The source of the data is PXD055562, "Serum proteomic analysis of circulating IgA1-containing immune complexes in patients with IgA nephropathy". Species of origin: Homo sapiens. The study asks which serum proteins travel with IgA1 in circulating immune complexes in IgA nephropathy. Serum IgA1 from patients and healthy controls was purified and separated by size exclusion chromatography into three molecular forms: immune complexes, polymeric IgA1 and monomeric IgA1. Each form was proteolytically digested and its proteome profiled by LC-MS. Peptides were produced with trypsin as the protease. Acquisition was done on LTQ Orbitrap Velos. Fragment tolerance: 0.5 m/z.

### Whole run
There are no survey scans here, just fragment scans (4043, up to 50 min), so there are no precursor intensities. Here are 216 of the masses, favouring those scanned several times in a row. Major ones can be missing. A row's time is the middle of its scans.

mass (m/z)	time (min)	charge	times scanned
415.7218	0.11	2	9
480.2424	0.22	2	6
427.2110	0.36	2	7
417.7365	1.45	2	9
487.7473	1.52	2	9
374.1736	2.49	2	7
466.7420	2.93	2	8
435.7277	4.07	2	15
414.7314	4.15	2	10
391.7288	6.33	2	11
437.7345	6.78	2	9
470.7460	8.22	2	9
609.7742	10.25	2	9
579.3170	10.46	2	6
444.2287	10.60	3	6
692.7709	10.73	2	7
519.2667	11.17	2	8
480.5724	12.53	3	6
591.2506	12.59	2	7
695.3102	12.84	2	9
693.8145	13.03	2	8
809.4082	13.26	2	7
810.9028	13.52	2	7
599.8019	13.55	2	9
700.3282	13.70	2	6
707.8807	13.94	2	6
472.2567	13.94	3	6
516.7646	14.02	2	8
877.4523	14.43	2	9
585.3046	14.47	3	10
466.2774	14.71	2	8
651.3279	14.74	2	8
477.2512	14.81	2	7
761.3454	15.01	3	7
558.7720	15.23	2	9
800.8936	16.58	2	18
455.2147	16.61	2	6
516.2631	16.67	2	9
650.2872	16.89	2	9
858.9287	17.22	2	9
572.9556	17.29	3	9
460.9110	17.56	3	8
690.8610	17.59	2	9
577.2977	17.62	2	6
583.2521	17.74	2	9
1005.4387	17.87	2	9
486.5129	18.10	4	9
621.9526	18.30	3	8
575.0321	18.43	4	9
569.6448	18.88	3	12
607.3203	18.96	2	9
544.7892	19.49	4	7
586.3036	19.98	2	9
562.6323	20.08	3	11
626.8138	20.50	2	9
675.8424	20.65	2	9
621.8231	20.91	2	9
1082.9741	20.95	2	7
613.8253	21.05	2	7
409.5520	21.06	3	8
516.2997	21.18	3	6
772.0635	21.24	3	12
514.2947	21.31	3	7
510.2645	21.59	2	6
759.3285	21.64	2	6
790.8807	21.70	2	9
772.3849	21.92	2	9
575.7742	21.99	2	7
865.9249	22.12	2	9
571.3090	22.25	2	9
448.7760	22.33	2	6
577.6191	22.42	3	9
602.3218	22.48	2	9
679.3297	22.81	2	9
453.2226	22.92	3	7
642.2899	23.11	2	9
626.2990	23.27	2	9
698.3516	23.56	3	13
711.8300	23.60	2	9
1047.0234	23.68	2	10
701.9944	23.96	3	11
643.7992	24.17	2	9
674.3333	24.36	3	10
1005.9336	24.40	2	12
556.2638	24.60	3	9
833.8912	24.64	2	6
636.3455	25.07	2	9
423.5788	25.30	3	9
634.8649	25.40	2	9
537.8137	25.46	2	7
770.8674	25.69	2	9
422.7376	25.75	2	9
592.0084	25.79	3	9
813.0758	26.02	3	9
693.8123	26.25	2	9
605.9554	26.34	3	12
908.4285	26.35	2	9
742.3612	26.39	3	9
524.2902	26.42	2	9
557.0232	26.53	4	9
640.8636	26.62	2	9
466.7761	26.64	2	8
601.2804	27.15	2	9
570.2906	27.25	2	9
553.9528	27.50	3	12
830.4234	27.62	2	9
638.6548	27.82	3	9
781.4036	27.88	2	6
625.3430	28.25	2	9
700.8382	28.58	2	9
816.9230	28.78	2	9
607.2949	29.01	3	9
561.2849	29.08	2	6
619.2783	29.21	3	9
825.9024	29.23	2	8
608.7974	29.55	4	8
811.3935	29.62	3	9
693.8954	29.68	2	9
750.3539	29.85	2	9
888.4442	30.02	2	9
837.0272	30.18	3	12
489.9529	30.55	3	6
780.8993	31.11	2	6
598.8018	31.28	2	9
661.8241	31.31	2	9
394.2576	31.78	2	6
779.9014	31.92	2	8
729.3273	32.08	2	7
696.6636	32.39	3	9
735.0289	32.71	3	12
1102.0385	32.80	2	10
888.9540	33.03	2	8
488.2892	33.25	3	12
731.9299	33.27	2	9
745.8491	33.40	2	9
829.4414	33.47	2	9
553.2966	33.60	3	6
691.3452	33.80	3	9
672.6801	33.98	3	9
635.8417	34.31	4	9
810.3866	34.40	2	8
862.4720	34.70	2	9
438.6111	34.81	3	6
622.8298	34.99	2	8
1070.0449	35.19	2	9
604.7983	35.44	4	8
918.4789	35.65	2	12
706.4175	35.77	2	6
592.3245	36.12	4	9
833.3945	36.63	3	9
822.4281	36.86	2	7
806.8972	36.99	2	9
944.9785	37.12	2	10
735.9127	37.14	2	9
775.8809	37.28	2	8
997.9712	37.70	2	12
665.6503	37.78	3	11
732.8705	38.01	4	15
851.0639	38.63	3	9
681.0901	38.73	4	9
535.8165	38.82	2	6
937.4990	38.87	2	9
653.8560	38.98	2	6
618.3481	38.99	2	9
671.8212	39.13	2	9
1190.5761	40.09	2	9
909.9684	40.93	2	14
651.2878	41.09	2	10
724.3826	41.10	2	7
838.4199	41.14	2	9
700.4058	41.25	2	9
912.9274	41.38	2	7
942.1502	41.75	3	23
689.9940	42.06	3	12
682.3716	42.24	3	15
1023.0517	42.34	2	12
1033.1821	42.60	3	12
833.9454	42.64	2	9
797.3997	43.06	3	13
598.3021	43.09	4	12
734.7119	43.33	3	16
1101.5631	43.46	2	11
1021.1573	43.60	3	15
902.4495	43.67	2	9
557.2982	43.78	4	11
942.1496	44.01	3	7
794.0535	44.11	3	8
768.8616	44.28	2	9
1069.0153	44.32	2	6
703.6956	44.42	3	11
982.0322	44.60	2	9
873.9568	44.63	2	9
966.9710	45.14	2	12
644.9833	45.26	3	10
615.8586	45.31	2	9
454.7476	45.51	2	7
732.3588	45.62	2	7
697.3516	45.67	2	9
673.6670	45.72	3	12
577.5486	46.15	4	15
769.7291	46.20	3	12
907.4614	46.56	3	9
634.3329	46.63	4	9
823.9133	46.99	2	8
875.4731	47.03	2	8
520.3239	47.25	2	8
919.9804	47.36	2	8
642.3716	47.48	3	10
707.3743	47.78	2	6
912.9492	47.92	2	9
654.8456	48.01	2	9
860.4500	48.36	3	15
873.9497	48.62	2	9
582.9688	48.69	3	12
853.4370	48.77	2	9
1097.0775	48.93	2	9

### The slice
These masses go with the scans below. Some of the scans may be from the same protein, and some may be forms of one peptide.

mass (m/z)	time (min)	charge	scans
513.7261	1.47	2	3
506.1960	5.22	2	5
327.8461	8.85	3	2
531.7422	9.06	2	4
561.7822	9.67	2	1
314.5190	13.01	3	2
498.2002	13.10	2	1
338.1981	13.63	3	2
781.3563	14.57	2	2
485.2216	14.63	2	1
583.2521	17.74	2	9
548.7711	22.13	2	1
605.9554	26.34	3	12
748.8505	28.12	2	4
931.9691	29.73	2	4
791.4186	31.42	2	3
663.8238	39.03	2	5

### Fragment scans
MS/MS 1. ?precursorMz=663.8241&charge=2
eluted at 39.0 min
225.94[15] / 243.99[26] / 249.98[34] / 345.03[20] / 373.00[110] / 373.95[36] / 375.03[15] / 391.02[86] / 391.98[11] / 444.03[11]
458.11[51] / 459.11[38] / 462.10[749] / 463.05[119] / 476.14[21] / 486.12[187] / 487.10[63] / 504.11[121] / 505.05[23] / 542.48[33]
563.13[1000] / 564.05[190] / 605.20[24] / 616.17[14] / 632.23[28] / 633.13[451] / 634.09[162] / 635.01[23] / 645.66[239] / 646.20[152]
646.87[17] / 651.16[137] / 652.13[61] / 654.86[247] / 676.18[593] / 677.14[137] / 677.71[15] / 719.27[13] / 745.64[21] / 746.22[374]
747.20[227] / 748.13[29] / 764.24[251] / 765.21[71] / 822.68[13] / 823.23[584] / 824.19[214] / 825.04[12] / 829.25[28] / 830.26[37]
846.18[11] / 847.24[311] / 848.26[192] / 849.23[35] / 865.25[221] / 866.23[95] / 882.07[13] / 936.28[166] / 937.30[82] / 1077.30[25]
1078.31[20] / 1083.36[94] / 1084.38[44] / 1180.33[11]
Annotation:
- 249.98: y2 +CK
- 462.10: y4 +PD
- 563.13: y5 +T
- 676.18: y6 +L
- 823.23: y7 +F
- 936.28: y8 +L
- 1083.36: y9 +F
- 243.99: b2 +EN
- 391.02: b3 +F
- 504.11: b4 +L
- 651.16: b5 +F
- 764.24: b6 +L
- 865.25: b7 +T
- 1077.30: b9 +PD
- 225.94: b2-H2O
- 373.00: b3-H2O
- 486.12: b4-H2O
- 633.13: b5-H2O
- 746.22: b6-H2O
- 847.24: b7-H2O
- 476.14: a4
- 654.86: precursor-H2O^2+
- 391.98: b3 isotope
- 463.05: y4 isotope
- 505.05: b4 isotope
- 564.05: y5 isotope
- 634.09: b5-H2O isotope
- 652.13: b5 isotope
- 677.14: y6 isotope
- 765.21: b6 isotope
- 824.19: y7 isotope
- 866.23: b7 isotope
- 937.30: y8 isotope
- 1078.31: b9 isotope
- 1084.38: y9 isotope
Peptide matches:
  ENFLFLTPDCK: confident, 99%
Source protein: Kininogen-1 (KNG1, P01042)

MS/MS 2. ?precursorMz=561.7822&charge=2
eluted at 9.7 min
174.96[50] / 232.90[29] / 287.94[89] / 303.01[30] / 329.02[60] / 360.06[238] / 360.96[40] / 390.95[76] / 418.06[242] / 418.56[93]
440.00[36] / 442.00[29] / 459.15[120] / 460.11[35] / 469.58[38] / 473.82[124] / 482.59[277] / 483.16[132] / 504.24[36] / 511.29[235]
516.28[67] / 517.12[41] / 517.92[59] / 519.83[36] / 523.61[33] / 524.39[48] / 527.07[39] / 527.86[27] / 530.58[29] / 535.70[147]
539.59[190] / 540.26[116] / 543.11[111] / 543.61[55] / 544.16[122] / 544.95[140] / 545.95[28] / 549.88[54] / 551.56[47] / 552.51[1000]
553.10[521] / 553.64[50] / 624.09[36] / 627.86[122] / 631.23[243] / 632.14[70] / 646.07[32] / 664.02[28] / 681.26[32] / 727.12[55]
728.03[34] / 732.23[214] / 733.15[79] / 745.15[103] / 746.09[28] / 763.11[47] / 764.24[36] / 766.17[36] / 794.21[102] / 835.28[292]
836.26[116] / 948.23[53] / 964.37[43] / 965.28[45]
Annotation:
- 174.96: y1 +R
- 303.01: y2 +K
- 360.06: y3 +G
- 459.15: y4 +V
- 631.23: y6 +AT
- 732.23: y7 +T
- 835.28: y8 +C
- 418.06: y8^2+
- 964.37: y9 +E
- 482.59: y9^2+
- 511.29: y10^2+ +G
- 287.94: b3 +TGE
- 390.95: b4 +C
- 664.02: b7 +TAT
- 763.11: b8 +V
- 948.23: b10 +GK
- 543.11: y5-NH3
- 646.07: b7-H2O
- 745.15: b8-H2O
- 552.51: precursor-H2O^2+
- 360.96: y3 isotope
- 460.11: y4 isotope
- 632.14: y6 isotope
- 733.15: y7 isotope
- 746.09: b8-H2O isotope
- 836.26: y8 isotope
Peptide matches:
  TGECTATVGKR: confident, 99%
Source protein: Kininogen-1 (KNG1, P01042)

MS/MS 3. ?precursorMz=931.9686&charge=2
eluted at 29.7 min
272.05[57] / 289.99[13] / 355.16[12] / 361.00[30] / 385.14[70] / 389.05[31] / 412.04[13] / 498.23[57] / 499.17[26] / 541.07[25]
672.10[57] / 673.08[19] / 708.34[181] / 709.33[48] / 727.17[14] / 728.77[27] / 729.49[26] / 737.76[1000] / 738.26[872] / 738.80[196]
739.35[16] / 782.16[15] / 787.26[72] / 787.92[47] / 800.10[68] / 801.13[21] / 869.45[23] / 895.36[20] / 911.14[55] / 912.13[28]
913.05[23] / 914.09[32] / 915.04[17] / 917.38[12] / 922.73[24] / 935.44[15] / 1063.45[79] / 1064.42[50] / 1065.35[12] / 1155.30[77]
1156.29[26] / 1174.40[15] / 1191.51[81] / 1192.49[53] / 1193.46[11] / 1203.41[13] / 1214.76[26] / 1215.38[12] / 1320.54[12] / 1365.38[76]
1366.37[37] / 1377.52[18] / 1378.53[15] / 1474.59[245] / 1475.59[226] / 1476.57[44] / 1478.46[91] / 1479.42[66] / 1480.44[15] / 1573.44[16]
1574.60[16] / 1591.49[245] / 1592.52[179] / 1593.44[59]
Annotation:
- 272.05: y2 +PR
- 385.14: y3 +I
- 498.23: y4 +L
- 708.34: y6 +PI
- 1063.45: y9 +EPE
- 1191.51: y10 +Q
- 1474.59: y13 +PGE
- 737.76: y13^2+
- 787.26: y14^2+ +V
- 389.05: b4
- 672.10: b7 +PGE
- 800.10: b8 +Q
- 1155.30: b11 +EPE
- 1365.38: b13 +PI
- 1478.46: b14 +L
- 1591.49: b15 +I
- 728.77: y13-H2O^2+
- 782.16: b8-H2O
- 911.14: b9-H2O
- 361.00: a4
- 922.73: precursor-H2O^2+
- 499.17: y4 isotope
- 673.08: b7 isotope
- 709.33: y6 isotope
- 801.13: b8 isotope
- 1064.42: y9 isotope
- 1156.29: b11 isotope
- 1192.49: y10 isotope
- 1366.37: b13 isotope
- 1475.59: y13 isotope
- 1479.42: b14 isotope
- 1592.52: b15 isotope
Peptide matches:
  GECVPGEQEPEPILIPR: confident, 99%
Source protein: Protein AMBP (AMBP, P02760)

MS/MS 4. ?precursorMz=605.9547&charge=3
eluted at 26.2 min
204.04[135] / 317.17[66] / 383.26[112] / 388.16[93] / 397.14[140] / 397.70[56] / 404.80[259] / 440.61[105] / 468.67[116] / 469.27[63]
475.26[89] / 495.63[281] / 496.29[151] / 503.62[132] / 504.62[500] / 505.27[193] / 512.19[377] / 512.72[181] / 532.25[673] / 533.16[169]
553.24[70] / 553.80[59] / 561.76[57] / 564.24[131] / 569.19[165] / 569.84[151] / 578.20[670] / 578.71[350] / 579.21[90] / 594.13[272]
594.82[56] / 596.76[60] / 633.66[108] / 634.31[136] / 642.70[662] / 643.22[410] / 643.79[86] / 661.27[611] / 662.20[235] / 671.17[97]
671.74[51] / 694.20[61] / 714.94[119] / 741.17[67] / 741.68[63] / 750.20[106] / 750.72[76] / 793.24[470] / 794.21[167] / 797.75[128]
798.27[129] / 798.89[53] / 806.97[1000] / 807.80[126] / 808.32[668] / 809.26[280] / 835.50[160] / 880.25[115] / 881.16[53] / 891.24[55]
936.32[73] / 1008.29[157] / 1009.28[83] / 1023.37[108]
Annotation:
- 204.04: y2 +GK
- 317.17: y3 +L
- 388.16: y4 +A
- 475.26: y5 +S
- 532.25: y6 +G
- 661.27: y7 +E
- 808.32: y8 +F
- 404.80: y8^2+
- 936.32: y9 +Q
- 468.67: y9^2+
- 1023.37: y10 +S
- 512.19: y10^2+
- 561.76: y11^2+ +V
- 694.20: b6
- 793.24: b7 +V
- 397.14: b7^2+
- 880.25: b8 +S
- 440.61: b8^2+
- 1008.29: b9 +Q
- 504.62: b9^2+
- 578.20: b10^2+ +F
- 642.70: b11^2+ +E
- 671.17: b12^2+ +G
- 714.94: b13^2+ +S
- 750.20: b14^2+ +A
- 806.97: b15^2+ +L
- 835.50: b16^2+ +G
- 495.63: b9-H2O^2+
- 569.19: b10-H2O^2+
- 633.66: b11-H2O^2+
- 741.17: b14-H2O^2+
- 797.75: b15-H2O^2+
- 533.16: y6 isotope
- 662.20: y7 isotope
- 794.21: b7 isotope
- 809.26: y8 isotope
- 881.16: b8 isotope
- 1009.28: b9 isotope
Peptide matches:
  DSGRDYVSQFEGSALGK: confident, 99%
Source protein: Apolipoprotein A-I (APOA1, P02647)

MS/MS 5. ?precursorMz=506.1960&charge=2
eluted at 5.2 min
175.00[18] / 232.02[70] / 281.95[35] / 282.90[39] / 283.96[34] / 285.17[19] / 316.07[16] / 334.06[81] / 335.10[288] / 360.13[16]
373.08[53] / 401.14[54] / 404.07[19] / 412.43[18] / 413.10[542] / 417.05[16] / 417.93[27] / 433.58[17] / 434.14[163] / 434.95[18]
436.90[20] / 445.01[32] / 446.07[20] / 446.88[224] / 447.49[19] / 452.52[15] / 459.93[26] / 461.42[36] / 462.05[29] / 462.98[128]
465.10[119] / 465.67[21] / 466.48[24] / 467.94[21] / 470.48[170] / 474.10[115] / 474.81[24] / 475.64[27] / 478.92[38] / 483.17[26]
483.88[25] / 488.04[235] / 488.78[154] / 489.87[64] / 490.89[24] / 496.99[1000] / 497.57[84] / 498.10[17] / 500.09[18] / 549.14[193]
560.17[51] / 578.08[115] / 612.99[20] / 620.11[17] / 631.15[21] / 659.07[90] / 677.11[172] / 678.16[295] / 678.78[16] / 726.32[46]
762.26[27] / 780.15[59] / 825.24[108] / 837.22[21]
Annotation:
- 175.00: y1 +R
- 232.02: y2 +G
- 335.10: y3 +C
- 434.14: y4 +V
- 549.14: y5 +D
- 678.16: y6 +E
- 825.24: y7 +M(ox)
- 413.10: y7^2+
- 334.06: b3 +ADM(ox)
- 462.98: b4 +E
- 578.08: b5 +D
- 677.11: b6 +V
- 780.15: b7 +C
- 837.22: b8 +G
- 445.01: b4-H2O
- 560.17: b5-H2O
- 659.07: b6-H2O
- 762.26: b7-H2O
- 496.99: precursor-H2O^2+
- 434.95: y4 isotope
Peptide matches:
  ADM(ox)EDVCGR: confident, 99%
Source protein: Apolipoprotein E (APOE, P02649)

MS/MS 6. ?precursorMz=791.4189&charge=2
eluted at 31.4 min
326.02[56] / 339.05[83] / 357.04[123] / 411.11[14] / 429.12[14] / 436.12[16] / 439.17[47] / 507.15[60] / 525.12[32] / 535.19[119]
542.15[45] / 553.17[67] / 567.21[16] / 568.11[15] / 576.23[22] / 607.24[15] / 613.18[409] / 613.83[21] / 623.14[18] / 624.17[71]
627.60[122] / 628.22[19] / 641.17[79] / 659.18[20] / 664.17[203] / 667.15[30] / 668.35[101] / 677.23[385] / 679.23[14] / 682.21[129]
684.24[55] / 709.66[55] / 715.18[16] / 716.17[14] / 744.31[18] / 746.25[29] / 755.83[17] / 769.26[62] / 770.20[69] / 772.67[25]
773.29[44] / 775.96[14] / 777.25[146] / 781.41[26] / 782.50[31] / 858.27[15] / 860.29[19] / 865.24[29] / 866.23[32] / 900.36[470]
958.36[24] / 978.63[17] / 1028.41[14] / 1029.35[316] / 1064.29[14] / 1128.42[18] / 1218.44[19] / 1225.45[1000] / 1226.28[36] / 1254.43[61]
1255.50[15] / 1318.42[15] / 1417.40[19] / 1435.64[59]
Annotation:
- 576.23: y5
- 900.36: y8 +LPN
- 1029.35: y9 +E
- 1225.45: y11 +PV
- 613.18: y11^2+
- 677.23: y12^2+ +Q
- 357.04: b3 +EVQ
- 553.17: b5 +PV
- 682.21: b6 +E
- 769.26: y7-H2O
- 770.20: y7-NH3
- 668.35: y12-H2O^2+
- 339.05: b3-H2O
- 535.19: b5-H2O
- 664.17: b6-H2O
- 777.25: b7-H2O
- 525.12: a5
- 782.50: precursor-H2O^2+
- 1226.28: y11 isotope
Peptide matches:
  EVQPVELPNCNLVK: confident, 99%
Source protein: Serum paraoxonase/arylesterase 1 (PON1, P27169)

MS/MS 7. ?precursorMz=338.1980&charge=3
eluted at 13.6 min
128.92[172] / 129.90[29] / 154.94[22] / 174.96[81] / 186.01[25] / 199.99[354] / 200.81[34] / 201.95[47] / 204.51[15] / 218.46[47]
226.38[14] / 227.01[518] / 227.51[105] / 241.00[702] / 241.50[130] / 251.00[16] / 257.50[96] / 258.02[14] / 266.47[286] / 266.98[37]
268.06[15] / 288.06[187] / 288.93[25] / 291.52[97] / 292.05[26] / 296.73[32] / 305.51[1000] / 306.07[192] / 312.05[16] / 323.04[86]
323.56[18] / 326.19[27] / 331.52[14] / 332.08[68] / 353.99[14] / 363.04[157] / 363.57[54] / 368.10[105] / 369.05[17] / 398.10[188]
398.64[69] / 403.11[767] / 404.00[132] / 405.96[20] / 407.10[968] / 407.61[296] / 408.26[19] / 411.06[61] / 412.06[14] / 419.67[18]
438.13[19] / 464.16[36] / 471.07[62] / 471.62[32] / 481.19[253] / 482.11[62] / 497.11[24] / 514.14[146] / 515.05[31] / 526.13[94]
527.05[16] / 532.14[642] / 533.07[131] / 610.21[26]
Annotation:
- 174.96: y1 +R
- 288.06: y2 +L
- 403.11: y3 +D
- 532.14: y4 +E
- 266.47: y4^2+
- 323.04: y5^2+ +L
- 407.10: y7^2+ +PA
- 471.07: y8^2+ +K
- 199.99: b2 +AK
- 368.10: b4 +PA
- 481.19: b5 +L
- 241.00: b5^2+
- 610.21: b6 +E
- 305.51: b6^2+
- 363.04: b7^2+ +D
- 514.14: y4-H2O
- 257.50: y4-H2O^2+
- 398.10: y7-H2O^2+
- 464.16: b5-NH3
- 369.05: b4 isotope
- 404.00: y3 isotope
- 482.11: b5 isotope
- 515.05: y4-H2O isotope
- 533.07: y4 isotope
Peptide matches:
  AKPALEDLR: confident, 99%
Source protein: Apolipoprotein A-I (APOA1, P02647)

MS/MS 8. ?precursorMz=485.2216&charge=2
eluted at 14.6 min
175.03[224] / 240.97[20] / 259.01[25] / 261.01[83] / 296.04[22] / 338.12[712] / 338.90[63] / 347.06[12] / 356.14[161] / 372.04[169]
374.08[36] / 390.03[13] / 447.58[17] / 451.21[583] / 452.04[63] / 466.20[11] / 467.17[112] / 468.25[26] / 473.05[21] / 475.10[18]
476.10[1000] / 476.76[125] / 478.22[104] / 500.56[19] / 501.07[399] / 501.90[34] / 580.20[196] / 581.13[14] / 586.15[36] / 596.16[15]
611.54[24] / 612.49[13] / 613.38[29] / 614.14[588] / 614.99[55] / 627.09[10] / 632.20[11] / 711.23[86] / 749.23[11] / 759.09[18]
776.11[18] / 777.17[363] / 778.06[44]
Annotation:
- 175.03: y1 +R
- 338.12: y2 +Y
- 451.21: y3 +L
- 580.20: y4 +E
- 711.23: y5 +M
- 356.14: y5^2+
- 259.01: b2 +EE
- 632.20: b5 +MEL
- 372.04: b3-H2O
- 501.07: b4-H2O
- 614.14: b5-H2O
- 777.17: b6-H2O
- 476.10: precursor-H2O^2+
- 452.04: y3 isotope
- 501.90: b4-H2O isotope
- 581.13: y4 isotope
- 614.99: b5-H2O isotope
- 778.06: b6-H2O isotope
Peptide matches:
  EEMELYR: confident, 99%
Source protein: Apolipoprotein A-I (APOA1, P02647)

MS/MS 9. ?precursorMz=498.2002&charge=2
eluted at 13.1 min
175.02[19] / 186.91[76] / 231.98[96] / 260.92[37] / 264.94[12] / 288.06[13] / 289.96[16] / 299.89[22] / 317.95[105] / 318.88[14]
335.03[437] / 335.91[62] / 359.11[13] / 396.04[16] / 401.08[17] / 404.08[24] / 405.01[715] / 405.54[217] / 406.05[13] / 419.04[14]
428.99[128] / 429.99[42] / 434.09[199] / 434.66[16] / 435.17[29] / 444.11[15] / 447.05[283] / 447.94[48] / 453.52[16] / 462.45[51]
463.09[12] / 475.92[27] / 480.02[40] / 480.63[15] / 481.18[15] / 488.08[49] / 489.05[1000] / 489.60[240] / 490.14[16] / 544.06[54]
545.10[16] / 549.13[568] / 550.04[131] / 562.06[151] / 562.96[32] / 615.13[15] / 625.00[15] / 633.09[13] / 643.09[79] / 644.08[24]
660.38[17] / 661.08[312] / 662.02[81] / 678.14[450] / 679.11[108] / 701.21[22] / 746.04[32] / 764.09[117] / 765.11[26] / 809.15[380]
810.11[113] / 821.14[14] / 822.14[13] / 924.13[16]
Compared with scan 5, this peptide measures about 15.99 Da lighter. Shared peaks include that scan's y2, y3, y4, y5 and y6. Moved by the same mass: scan 5's b3 to 317.95, b4 to 447.05, b5 to 562.06, b6 to 661.08, b7 to 764.09.
Annotation:
- 231.98: y2 +GR
- 335.03: y3 +C
- 434.09: y4 +V
- 549.13: y5 +D
- 678.14: y6 +E
- 809.15: y7 +M
- 405.01: y7^2+
- 462.45: y8^2+ +D
- 186.91: b2 +AD
- 317.95: b3 +M
- 447.05: b4 +E
- 562.06: b5 +D
- 661.08: b6 +V
- 764.09: b7 +C
- 299.89: b3-H2O
- 428.99: b4-H2O
- 544.06: b5-H2O
- 643.09: b6-H2O
- 746.04: b7-H2O
- 489.05: precursor-H2O^2+
- 447.94: b4 isotope
- 545.10: b5-H2O isotope
- 550.04: y5 isotope
- 562.96: b5 isotope
- 644.08: b6-H2O isotope
- 662.02: b6 isotope
- 679.11: y6 isotope
- 765.11: b7 isotope
- 810.11: y7 isotope
Peptide matches:
  ADMEDVCGR: confident, 99%
Source protein: Apolipoprotein E (APOE, P02649)

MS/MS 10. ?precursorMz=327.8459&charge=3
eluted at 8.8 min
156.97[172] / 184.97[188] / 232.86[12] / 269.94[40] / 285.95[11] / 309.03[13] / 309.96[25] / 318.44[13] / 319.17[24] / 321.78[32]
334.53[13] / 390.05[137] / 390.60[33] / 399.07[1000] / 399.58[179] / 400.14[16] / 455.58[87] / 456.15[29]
Annotation:
- 399.07: y6^2+
- 455.58: y7^2+ +L
- 184.97: b2 +AL
- 156.97: a2
Peptide matches:
  ALEEYTKK: confident, 98%
Source protein: Apolipoprotein A-I (APOA1, P02647)

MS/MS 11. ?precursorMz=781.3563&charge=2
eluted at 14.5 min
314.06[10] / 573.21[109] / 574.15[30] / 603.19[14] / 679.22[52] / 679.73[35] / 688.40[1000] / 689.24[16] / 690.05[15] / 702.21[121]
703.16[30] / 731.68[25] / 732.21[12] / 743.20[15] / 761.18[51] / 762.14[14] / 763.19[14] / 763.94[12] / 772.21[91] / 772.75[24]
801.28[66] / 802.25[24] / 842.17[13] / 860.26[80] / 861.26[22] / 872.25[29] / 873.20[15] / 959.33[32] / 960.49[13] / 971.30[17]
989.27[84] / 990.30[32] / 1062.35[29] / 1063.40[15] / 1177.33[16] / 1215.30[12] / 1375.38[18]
Annotation:
- 573.21: y5
- 702.21: y6 +E
- 801.28: y7 +V
- 872.25: y8 +A
- 959.33: y9 +S
- 1062.35: y10 +C
- 688.40: y13^2+ +PTD
- 731.68: y14^2+ +S
- 761.18: b8
- 860.26: b9 +V
- 989.27: b10 +E
- 679.22: y13-H2O^2+
- 743.20: b8-H2O
- 971.30: b10-H2O
- 772.21: precursor-H2O^2+
- 574.15: y5 isotope
- 703.16: y6 isotope
- 762.14: b8 isotope
- 802.25: y7 isotope
- 861.26: b9 isotope
- 873.20: y8 isotope
- 960.49: y9 isotope
- 990.30: b10 isotope
- 1063.40: y10 isotope
Peptide matches:
  VSPTDCSAVEPEAEK: confident, 99%
Source protein: Histidine-rich glycoprotein (HRG, P04196)

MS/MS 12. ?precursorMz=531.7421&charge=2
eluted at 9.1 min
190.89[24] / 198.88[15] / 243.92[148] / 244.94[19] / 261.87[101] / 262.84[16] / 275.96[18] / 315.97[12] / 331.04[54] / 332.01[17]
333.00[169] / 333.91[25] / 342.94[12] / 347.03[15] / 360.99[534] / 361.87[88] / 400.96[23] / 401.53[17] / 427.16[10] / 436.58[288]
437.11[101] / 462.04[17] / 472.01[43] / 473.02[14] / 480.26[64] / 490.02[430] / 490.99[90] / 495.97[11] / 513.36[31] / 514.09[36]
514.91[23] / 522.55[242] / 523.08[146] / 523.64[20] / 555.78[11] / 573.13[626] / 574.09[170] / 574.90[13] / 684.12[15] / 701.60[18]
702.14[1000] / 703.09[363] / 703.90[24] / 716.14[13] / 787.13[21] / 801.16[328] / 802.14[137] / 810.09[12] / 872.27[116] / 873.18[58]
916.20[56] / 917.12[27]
Against scan 11, the neutral mass is about 499.23 Da lighter. The peaks in common include that scan's y5, y6, y7 and y8. Shifted by that mass: that scan's b8 to 261.87 (b3 here), b9 to 360.99 (b4 here), b10 to 490.02 (b5 here).
Annotation:
- 275.96: y2 +EK
- 347.03: y3 +A
- 573.13: y5 +PE
- 702.14: y6 +E
- 801.16: y7 +V
- 400.96: y7^2+
- 872.27: y8 +A
- 436.58: y8^2+
- 480.26: y9^2+ +S
- 190.89: b2 +CS
- 261.87: b3 +A
- 360.99: b4 +V
- 490.02: b5 +E
- 716.14: b7 +PE
- 787.13: b8 +A
- 916.20: b9 +E
- 243.92: b3-H2O
- 472.01: b5-H2O
- 333.00: a4
- 522.55: precursor-H2O^2+
- 361.87: b4 isotope
- 473.02: b5-H2O isotope
- 490.99: b5 isotope
- 574.09: y5 isotope
- 703.09: y6 isotope
- 802.14: y7 isotope
- 873.18: y8 isotope
- 917.12: b9 isotope
Peptide matches:
  CSAVEPEAEK: confident, 99%
Source protein: Histidine-rich glycoprotein (HRG, P04196)

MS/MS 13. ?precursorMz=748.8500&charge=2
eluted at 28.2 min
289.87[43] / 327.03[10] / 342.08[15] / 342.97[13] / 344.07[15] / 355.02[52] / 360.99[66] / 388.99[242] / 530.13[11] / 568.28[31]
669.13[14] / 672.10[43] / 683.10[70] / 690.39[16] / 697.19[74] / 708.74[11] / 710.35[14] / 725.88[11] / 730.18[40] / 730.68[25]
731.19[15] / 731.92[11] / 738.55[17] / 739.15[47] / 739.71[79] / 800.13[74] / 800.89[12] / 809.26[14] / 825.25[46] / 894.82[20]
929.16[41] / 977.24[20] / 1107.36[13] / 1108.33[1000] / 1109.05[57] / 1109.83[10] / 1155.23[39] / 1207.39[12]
Relative to scan 3, this peptide measures about 366.24 Da lighter. Recurring here: that scan's b4, b7, b8 and b11. Moved by the same mass: scan 3's y6 to 342.08 (y3 here), y9 to 697.19 (y6 here), y10 to 825.25 (y7 here), y13 to 1108.33 (y10 here).
Annotation:
- 342.08: y3 +PIL
- 568.28: y5 +PE
- 697.19: y6 +E
- 825.25: y7 +Q
- 1108.33: y10 +PGE
- 289.87: b3 +GEC
- 388.99: b4 +V
- 672.10: b7 +PGE
- 800.13: b8 +Q
- 929.16: b9 +E
- 1155.23: b11 +PE
- 360.99: a4
- 739.71: precursor-H2O^2+
Peptide matches:
  GECVPGEQEPEPIL: fairly confident, 90%
Source protein: Protein AMBP (AMBP, P02760)

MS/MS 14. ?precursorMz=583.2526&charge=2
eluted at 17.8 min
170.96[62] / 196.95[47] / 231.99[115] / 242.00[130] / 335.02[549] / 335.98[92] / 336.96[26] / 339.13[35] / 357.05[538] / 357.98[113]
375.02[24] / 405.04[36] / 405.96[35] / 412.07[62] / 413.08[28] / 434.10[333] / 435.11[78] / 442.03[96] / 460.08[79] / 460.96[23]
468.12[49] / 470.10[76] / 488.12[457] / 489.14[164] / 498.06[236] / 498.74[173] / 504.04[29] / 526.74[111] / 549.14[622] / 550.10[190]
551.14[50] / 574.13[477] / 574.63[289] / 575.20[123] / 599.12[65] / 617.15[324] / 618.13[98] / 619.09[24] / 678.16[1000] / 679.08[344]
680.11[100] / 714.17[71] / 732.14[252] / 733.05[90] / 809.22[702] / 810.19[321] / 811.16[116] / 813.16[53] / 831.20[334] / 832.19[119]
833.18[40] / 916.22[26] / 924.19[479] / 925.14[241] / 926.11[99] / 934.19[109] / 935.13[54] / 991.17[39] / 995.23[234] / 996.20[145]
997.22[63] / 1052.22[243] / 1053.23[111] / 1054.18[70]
Against scan 9, this peptide measures about 170.10 Da heavier. Shared peaks include that scan's y2, y3, y4, y5, y6, y7 and y7^2+. Moved by the same mass: that scan's b2 to 357.05 (b4 here), b3 to 488.12 (b5 here), b4 to 617.15 (b6 here), b5 to 732.14 (b7 here), b6 to 831.20 (b8 here).
Annotation:
- 231.99: y2 +GR
- 335.02: y3 +C
- 434.10: y4 +V
- 549.14: y5 +D
- 678.16: y6 +E
- 809.22: y7 +M
- 405.04: y7^2+
- 924.19: y8 +D
- 995.23: y9 +A
- 498.06: y9^2+
- 1052.22: y10 +G
- 526.74: y10^2+
- 170.96: b2 +LG
- 242.00: b3 +A
- 357.05: b4 +D
- 488.12: b5 +M
- 617.15: b6 +E
- 732.14: b7 +D
- 831.20: b8 +V
- 934.19: b9 +C
- 991.17: b10 +G
- 339.13: b4-H2O
- 470.10: b5-H2O
- 599.12: b6-H2O
- 714.17: b7-H2O
- 813.16: b8-H2O
- 916.22: b9-H2O
- 460.08: a5
- 574.13: precursor-H2O^2+
- 357.98: b4 isotope
- 435.11: y4 isotope
- 489.14: b5 isotope
- 550.10: y5 isotope
- 618.13: b6 isotope
- 679.08: y6 isotope
- 733.05: b7 isotope
- 810.19: y7 isotope
- 832.19: b8 isotope
- 925.14: y8 isotope
- 935.13: b9 isotope
- 996.20: y9 isotope
- 1053.23: y10 isotope
Peptide matches:
  LGADMEDVCGR: confident, 99%
Source protein: Apolipoprotein E (APOE, P02649)

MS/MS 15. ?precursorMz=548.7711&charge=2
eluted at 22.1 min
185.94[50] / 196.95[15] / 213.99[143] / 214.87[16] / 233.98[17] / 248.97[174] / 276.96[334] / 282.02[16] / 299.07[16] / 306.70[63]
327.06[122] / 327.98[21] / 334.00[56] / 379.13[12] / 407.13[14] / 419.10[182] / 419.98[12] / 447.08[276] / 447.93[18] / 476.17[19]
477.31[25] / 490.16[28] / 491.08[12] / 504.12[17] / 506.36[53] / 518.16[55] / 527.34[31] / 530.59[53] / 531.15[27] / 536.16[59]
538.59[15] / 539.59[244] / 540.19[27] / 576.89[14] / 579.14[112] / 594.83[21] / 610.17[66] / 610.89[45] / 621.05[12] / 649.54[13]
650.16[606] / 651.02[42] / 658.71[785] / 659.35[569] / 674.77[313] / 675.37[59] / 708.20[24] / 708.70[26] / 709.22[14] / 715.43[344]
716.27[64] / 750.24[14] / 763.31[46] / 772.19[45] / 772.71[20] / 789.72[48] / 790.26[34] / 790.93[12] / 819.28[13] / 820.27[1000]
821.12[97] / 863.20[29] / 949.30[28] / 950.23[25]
Annotation:
- 233.98: y2 +SK
- 476.17: y4 +EI
- 579.14: y5 +C
- 650.16: y6 +A
- 763.31: y7 +I
- 820.27: y8 +G
- 949.30: y9 +E
- 276.96: b2 +FE
- 334.00: b3 +G
- 447.08: b4 +I
- 518.16: b5 +A
- 863.20: b8 +CEI
- 248.97: a2
- 419.10: a4
- 490.16: a5
- 539.59: precursor-H2O^2+
- 447.93: b4 isotope
- 651.02: y6 isotope
- 821.12: y8 isotope
Peptide matches:
  FEGIACEISK: confident, 99%
Source protein: Complement component C9 (C9, P02748)

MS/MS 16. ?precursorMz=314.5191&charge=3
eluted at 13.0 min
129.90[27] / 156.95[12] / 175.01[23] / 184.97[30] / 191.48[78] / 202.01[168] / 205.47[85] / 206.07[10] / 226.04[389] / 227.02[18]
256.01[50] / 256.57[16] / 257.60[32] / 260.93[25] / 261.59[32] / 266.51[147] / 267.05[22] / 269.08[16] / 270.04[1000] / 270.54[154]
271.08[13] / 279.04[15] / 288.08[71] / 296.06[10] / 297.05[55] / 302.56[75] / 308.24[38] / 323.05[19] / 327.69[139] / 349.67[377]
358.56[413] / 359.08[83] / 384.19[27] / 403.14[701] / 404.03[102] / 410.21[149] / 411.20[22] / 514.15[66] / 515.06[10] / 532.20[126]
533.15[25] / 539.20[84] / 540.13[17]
Relative to scan 7, the neutral mass is about 71.04 Da lighter. Shared peaks include scan 7's y1, y2, y3, y4 and y4^2+. Moved by the same mass, divided by the ion's charge: that scan's b4 to 297.05 (b3 here), b5 to 410.21 (b4 here), b5^2+ to 205.47 (b4^2+ here), b6 to 539.20 (b5 here), b6^2+ to 270.04 (b5^2+ here).
Annotation:
- 175.01: y1 +R
- 288.08: y2 +L
- 403.14: y3 +D
- 202.01: y3^2+
- 532.20: y4 +E
- 266.51: y4^2+
- 358.56: y6^2+ +AL
- 226.04: b2 +KP
- 297.05: b3 +A
- 410.21: b4 +L
- 205.47: b4^2+
- 539.20: b5 +E
- 270.04: b5^2+
- 327.69: b6^2+ +D
- 384.19: b7^2+ +L
- 514.15: y4-H2O
- 349.67: y6-H2O^2+
- 404.03: y3 isotope
- 411.20: b4 isotope
- 515.06: y4-H2O isotope
- 533.15: y4 isotope
- 540.13: b5 isotope
Peptide matches:
  KPALEDLR: confident, 99%
Source protein: Apolipoprotein A-I (APOA1, P02647)

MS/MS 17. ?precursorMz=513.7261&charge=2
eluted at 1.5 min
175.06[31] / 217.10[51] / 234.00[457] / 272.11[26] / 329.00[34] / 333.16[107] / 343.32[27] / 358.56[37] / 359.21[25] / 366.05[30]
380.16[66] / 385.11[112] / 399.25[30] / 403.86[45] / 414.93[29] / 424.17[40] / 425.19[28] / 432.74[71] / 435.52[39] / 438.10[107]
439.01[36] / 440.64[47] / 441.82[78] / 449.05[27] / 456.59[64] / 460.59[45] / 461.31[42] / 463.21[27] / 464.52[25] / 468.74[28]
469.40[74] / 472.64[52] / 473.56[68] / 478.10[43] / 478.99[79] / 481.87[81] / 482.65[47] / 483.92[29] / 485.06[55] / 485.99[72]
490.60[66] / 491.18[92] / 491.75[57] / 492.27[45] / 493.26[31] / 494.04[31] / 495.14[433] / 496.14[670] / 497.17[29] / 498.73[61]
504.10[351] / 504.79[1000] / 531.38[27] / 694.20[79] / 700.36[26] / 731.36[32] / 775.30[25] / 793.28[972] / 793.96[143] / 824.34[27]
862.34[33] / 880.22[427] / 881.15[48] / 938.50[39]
Compared with scan 4, this peptide measures about 789.40 Da lighter. The peaks in common include scan 4's b6, b7 and b8. Moved by the same mass: scan 4's y10 to 234.00 (y2 here).
Annotation:
- 234.00: y2 +SQ
- 333.16: y3 +V
- 496.14: y4 +Y
- 824.34: y7 +GRD
- 694.20: b6
- 793.28: b7 +V
- 880.22: b8 +S
- 217.10: y2-NH3
- 478.10: y4-H2O
- 775.30: b7-H2O
- 862.34: b8-H2O
- 175.06: a2
- 504.79: precursor-H2O^2+
- 497.17: y4 isotope
- 881.15: b8 isotope
Peptide matches:
  DSGRDYVSQ: fairly confident, 95%
Source protein: Apolipoprotein A-I (APOA1, P02647)

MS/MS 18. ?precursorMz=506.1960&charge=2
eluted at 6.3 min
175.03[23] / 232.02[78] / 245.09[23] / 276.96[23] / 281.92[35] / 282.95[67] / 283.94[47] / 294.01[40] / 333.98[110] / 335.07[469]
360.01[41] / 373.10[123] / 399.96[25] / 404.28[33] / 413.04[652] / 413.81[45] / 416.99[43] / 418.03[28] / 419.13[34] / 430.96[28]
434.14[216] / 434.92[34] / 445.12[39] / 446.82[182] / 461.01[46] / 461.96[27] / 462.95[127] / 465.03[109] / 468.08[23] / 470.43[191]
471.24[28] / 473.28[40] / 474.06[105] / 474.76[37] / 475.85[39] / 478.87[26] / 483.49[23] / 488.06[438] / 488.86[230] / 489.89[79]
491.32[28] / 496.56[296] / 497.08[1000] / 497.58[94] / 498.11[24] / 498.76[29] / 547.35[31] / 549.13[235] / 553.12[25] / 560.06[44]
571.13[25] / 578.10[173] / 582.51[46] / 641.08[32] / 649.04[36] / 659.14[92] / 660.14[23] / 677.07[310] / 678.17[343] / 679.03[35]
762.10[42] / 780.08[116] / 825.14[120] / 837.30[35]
Same precursor as scan 5. Recurring here: scan 5's y1, y2, y3, y4, y5, y6, y7 and y7^2+.
Annotation:
- 175.03: y1 +R
- 232.02: y2 +G
- 335.07: y3 +C
- 434.14: y4 +V
- 549.13: y5 +D
- 678.17: y6 +E
- 825.14: y7 +M(ox)
- 413.04: y7^2+
- 470.43: y8^2+ +D
- 333.98: b3 +ADM(ox)
- 462.95: b4 +E
- 578.10: b5 +D
- 677.07: b6 +V
- 780.08: b7 +C
- 837.30: b8 +G
- 445.12: b4-H2O
- 560.06: b5-H2O
- 659.14: b6-H2O
- 762.10: b7-H2O
- 497.08: precursor-H2O^2+
- 679.03: y6 isotope
Peptide matches:
  ADM(ox)EDVCGR: confident, 99%
Source protein: Apolipoprotein E (APOE, P02649)

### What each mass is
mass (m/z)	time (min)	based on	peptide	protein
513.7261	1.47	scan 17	DSGRDYVSQ	APOA1
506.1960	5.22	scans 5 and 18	ADM(ox)EDVCGR	APOE
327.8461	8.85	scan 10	ALEEYTKK	APOA1
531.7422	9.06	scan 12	CSAVEPEAEK	HRG
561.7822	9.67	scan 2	TGECTATVGKR	KNG1
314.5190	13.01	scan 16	KPALEDLR	APOA1
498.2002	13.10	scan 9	ADMEDVCGR	APOE
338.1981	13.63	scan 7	AKPALEDLR	APOA1
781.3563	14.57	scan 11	VSPTDCSAVEPEAEK	HRG
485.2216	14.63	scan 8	EEMELYR	APOA1
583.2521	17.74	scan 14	LGADMEDVCGR	APOE
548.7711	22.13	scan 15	FEGIACEISK	C9
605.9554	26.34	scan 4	DSGRDYVSQFEGSALGK	APOA1
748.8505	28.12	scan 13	GECVPGEQEPEPIL	AMBP
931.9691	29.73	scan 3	GECVPGEQEPEPILIPR	AMBP
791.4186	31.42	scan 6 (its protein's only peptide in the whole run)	EVQPVELPNCNLVK	PON1 (rests on one peptide)
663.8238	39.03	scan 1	ENFLFLTPDCK	KNG1

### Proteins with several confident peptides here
- Scans 1 and 2: 2 peptides of Kininogen-1 (KNG1, P01042). These scans cover residues 104-114 and 209-219 of its 644 residues.
- Scans 3 and 13: 2 peptides of Protein AMBP (AMBP, P02760). These scans cover residues 186-202 of its 352 residues.
- Scans 4, 7, 8, 10, 16 and 17: 6 peptides of Apolipoprotein A-I (APOA1, P02647). These scans cover residues 48-64, 134-140, 231-239 and 256-263 of its 267 residues.
- Scans 5, 9, 14 and 18: 2 peptides of Apolipoprotein E (APOE, P02649). These scans cover residues 122-132 of its 317 residues.
- Scans 11 and 12: 2 peptides of Histidine-rich glycoprotein (HRG, P04196). These scans cover residues 19-33 of its 525 residues.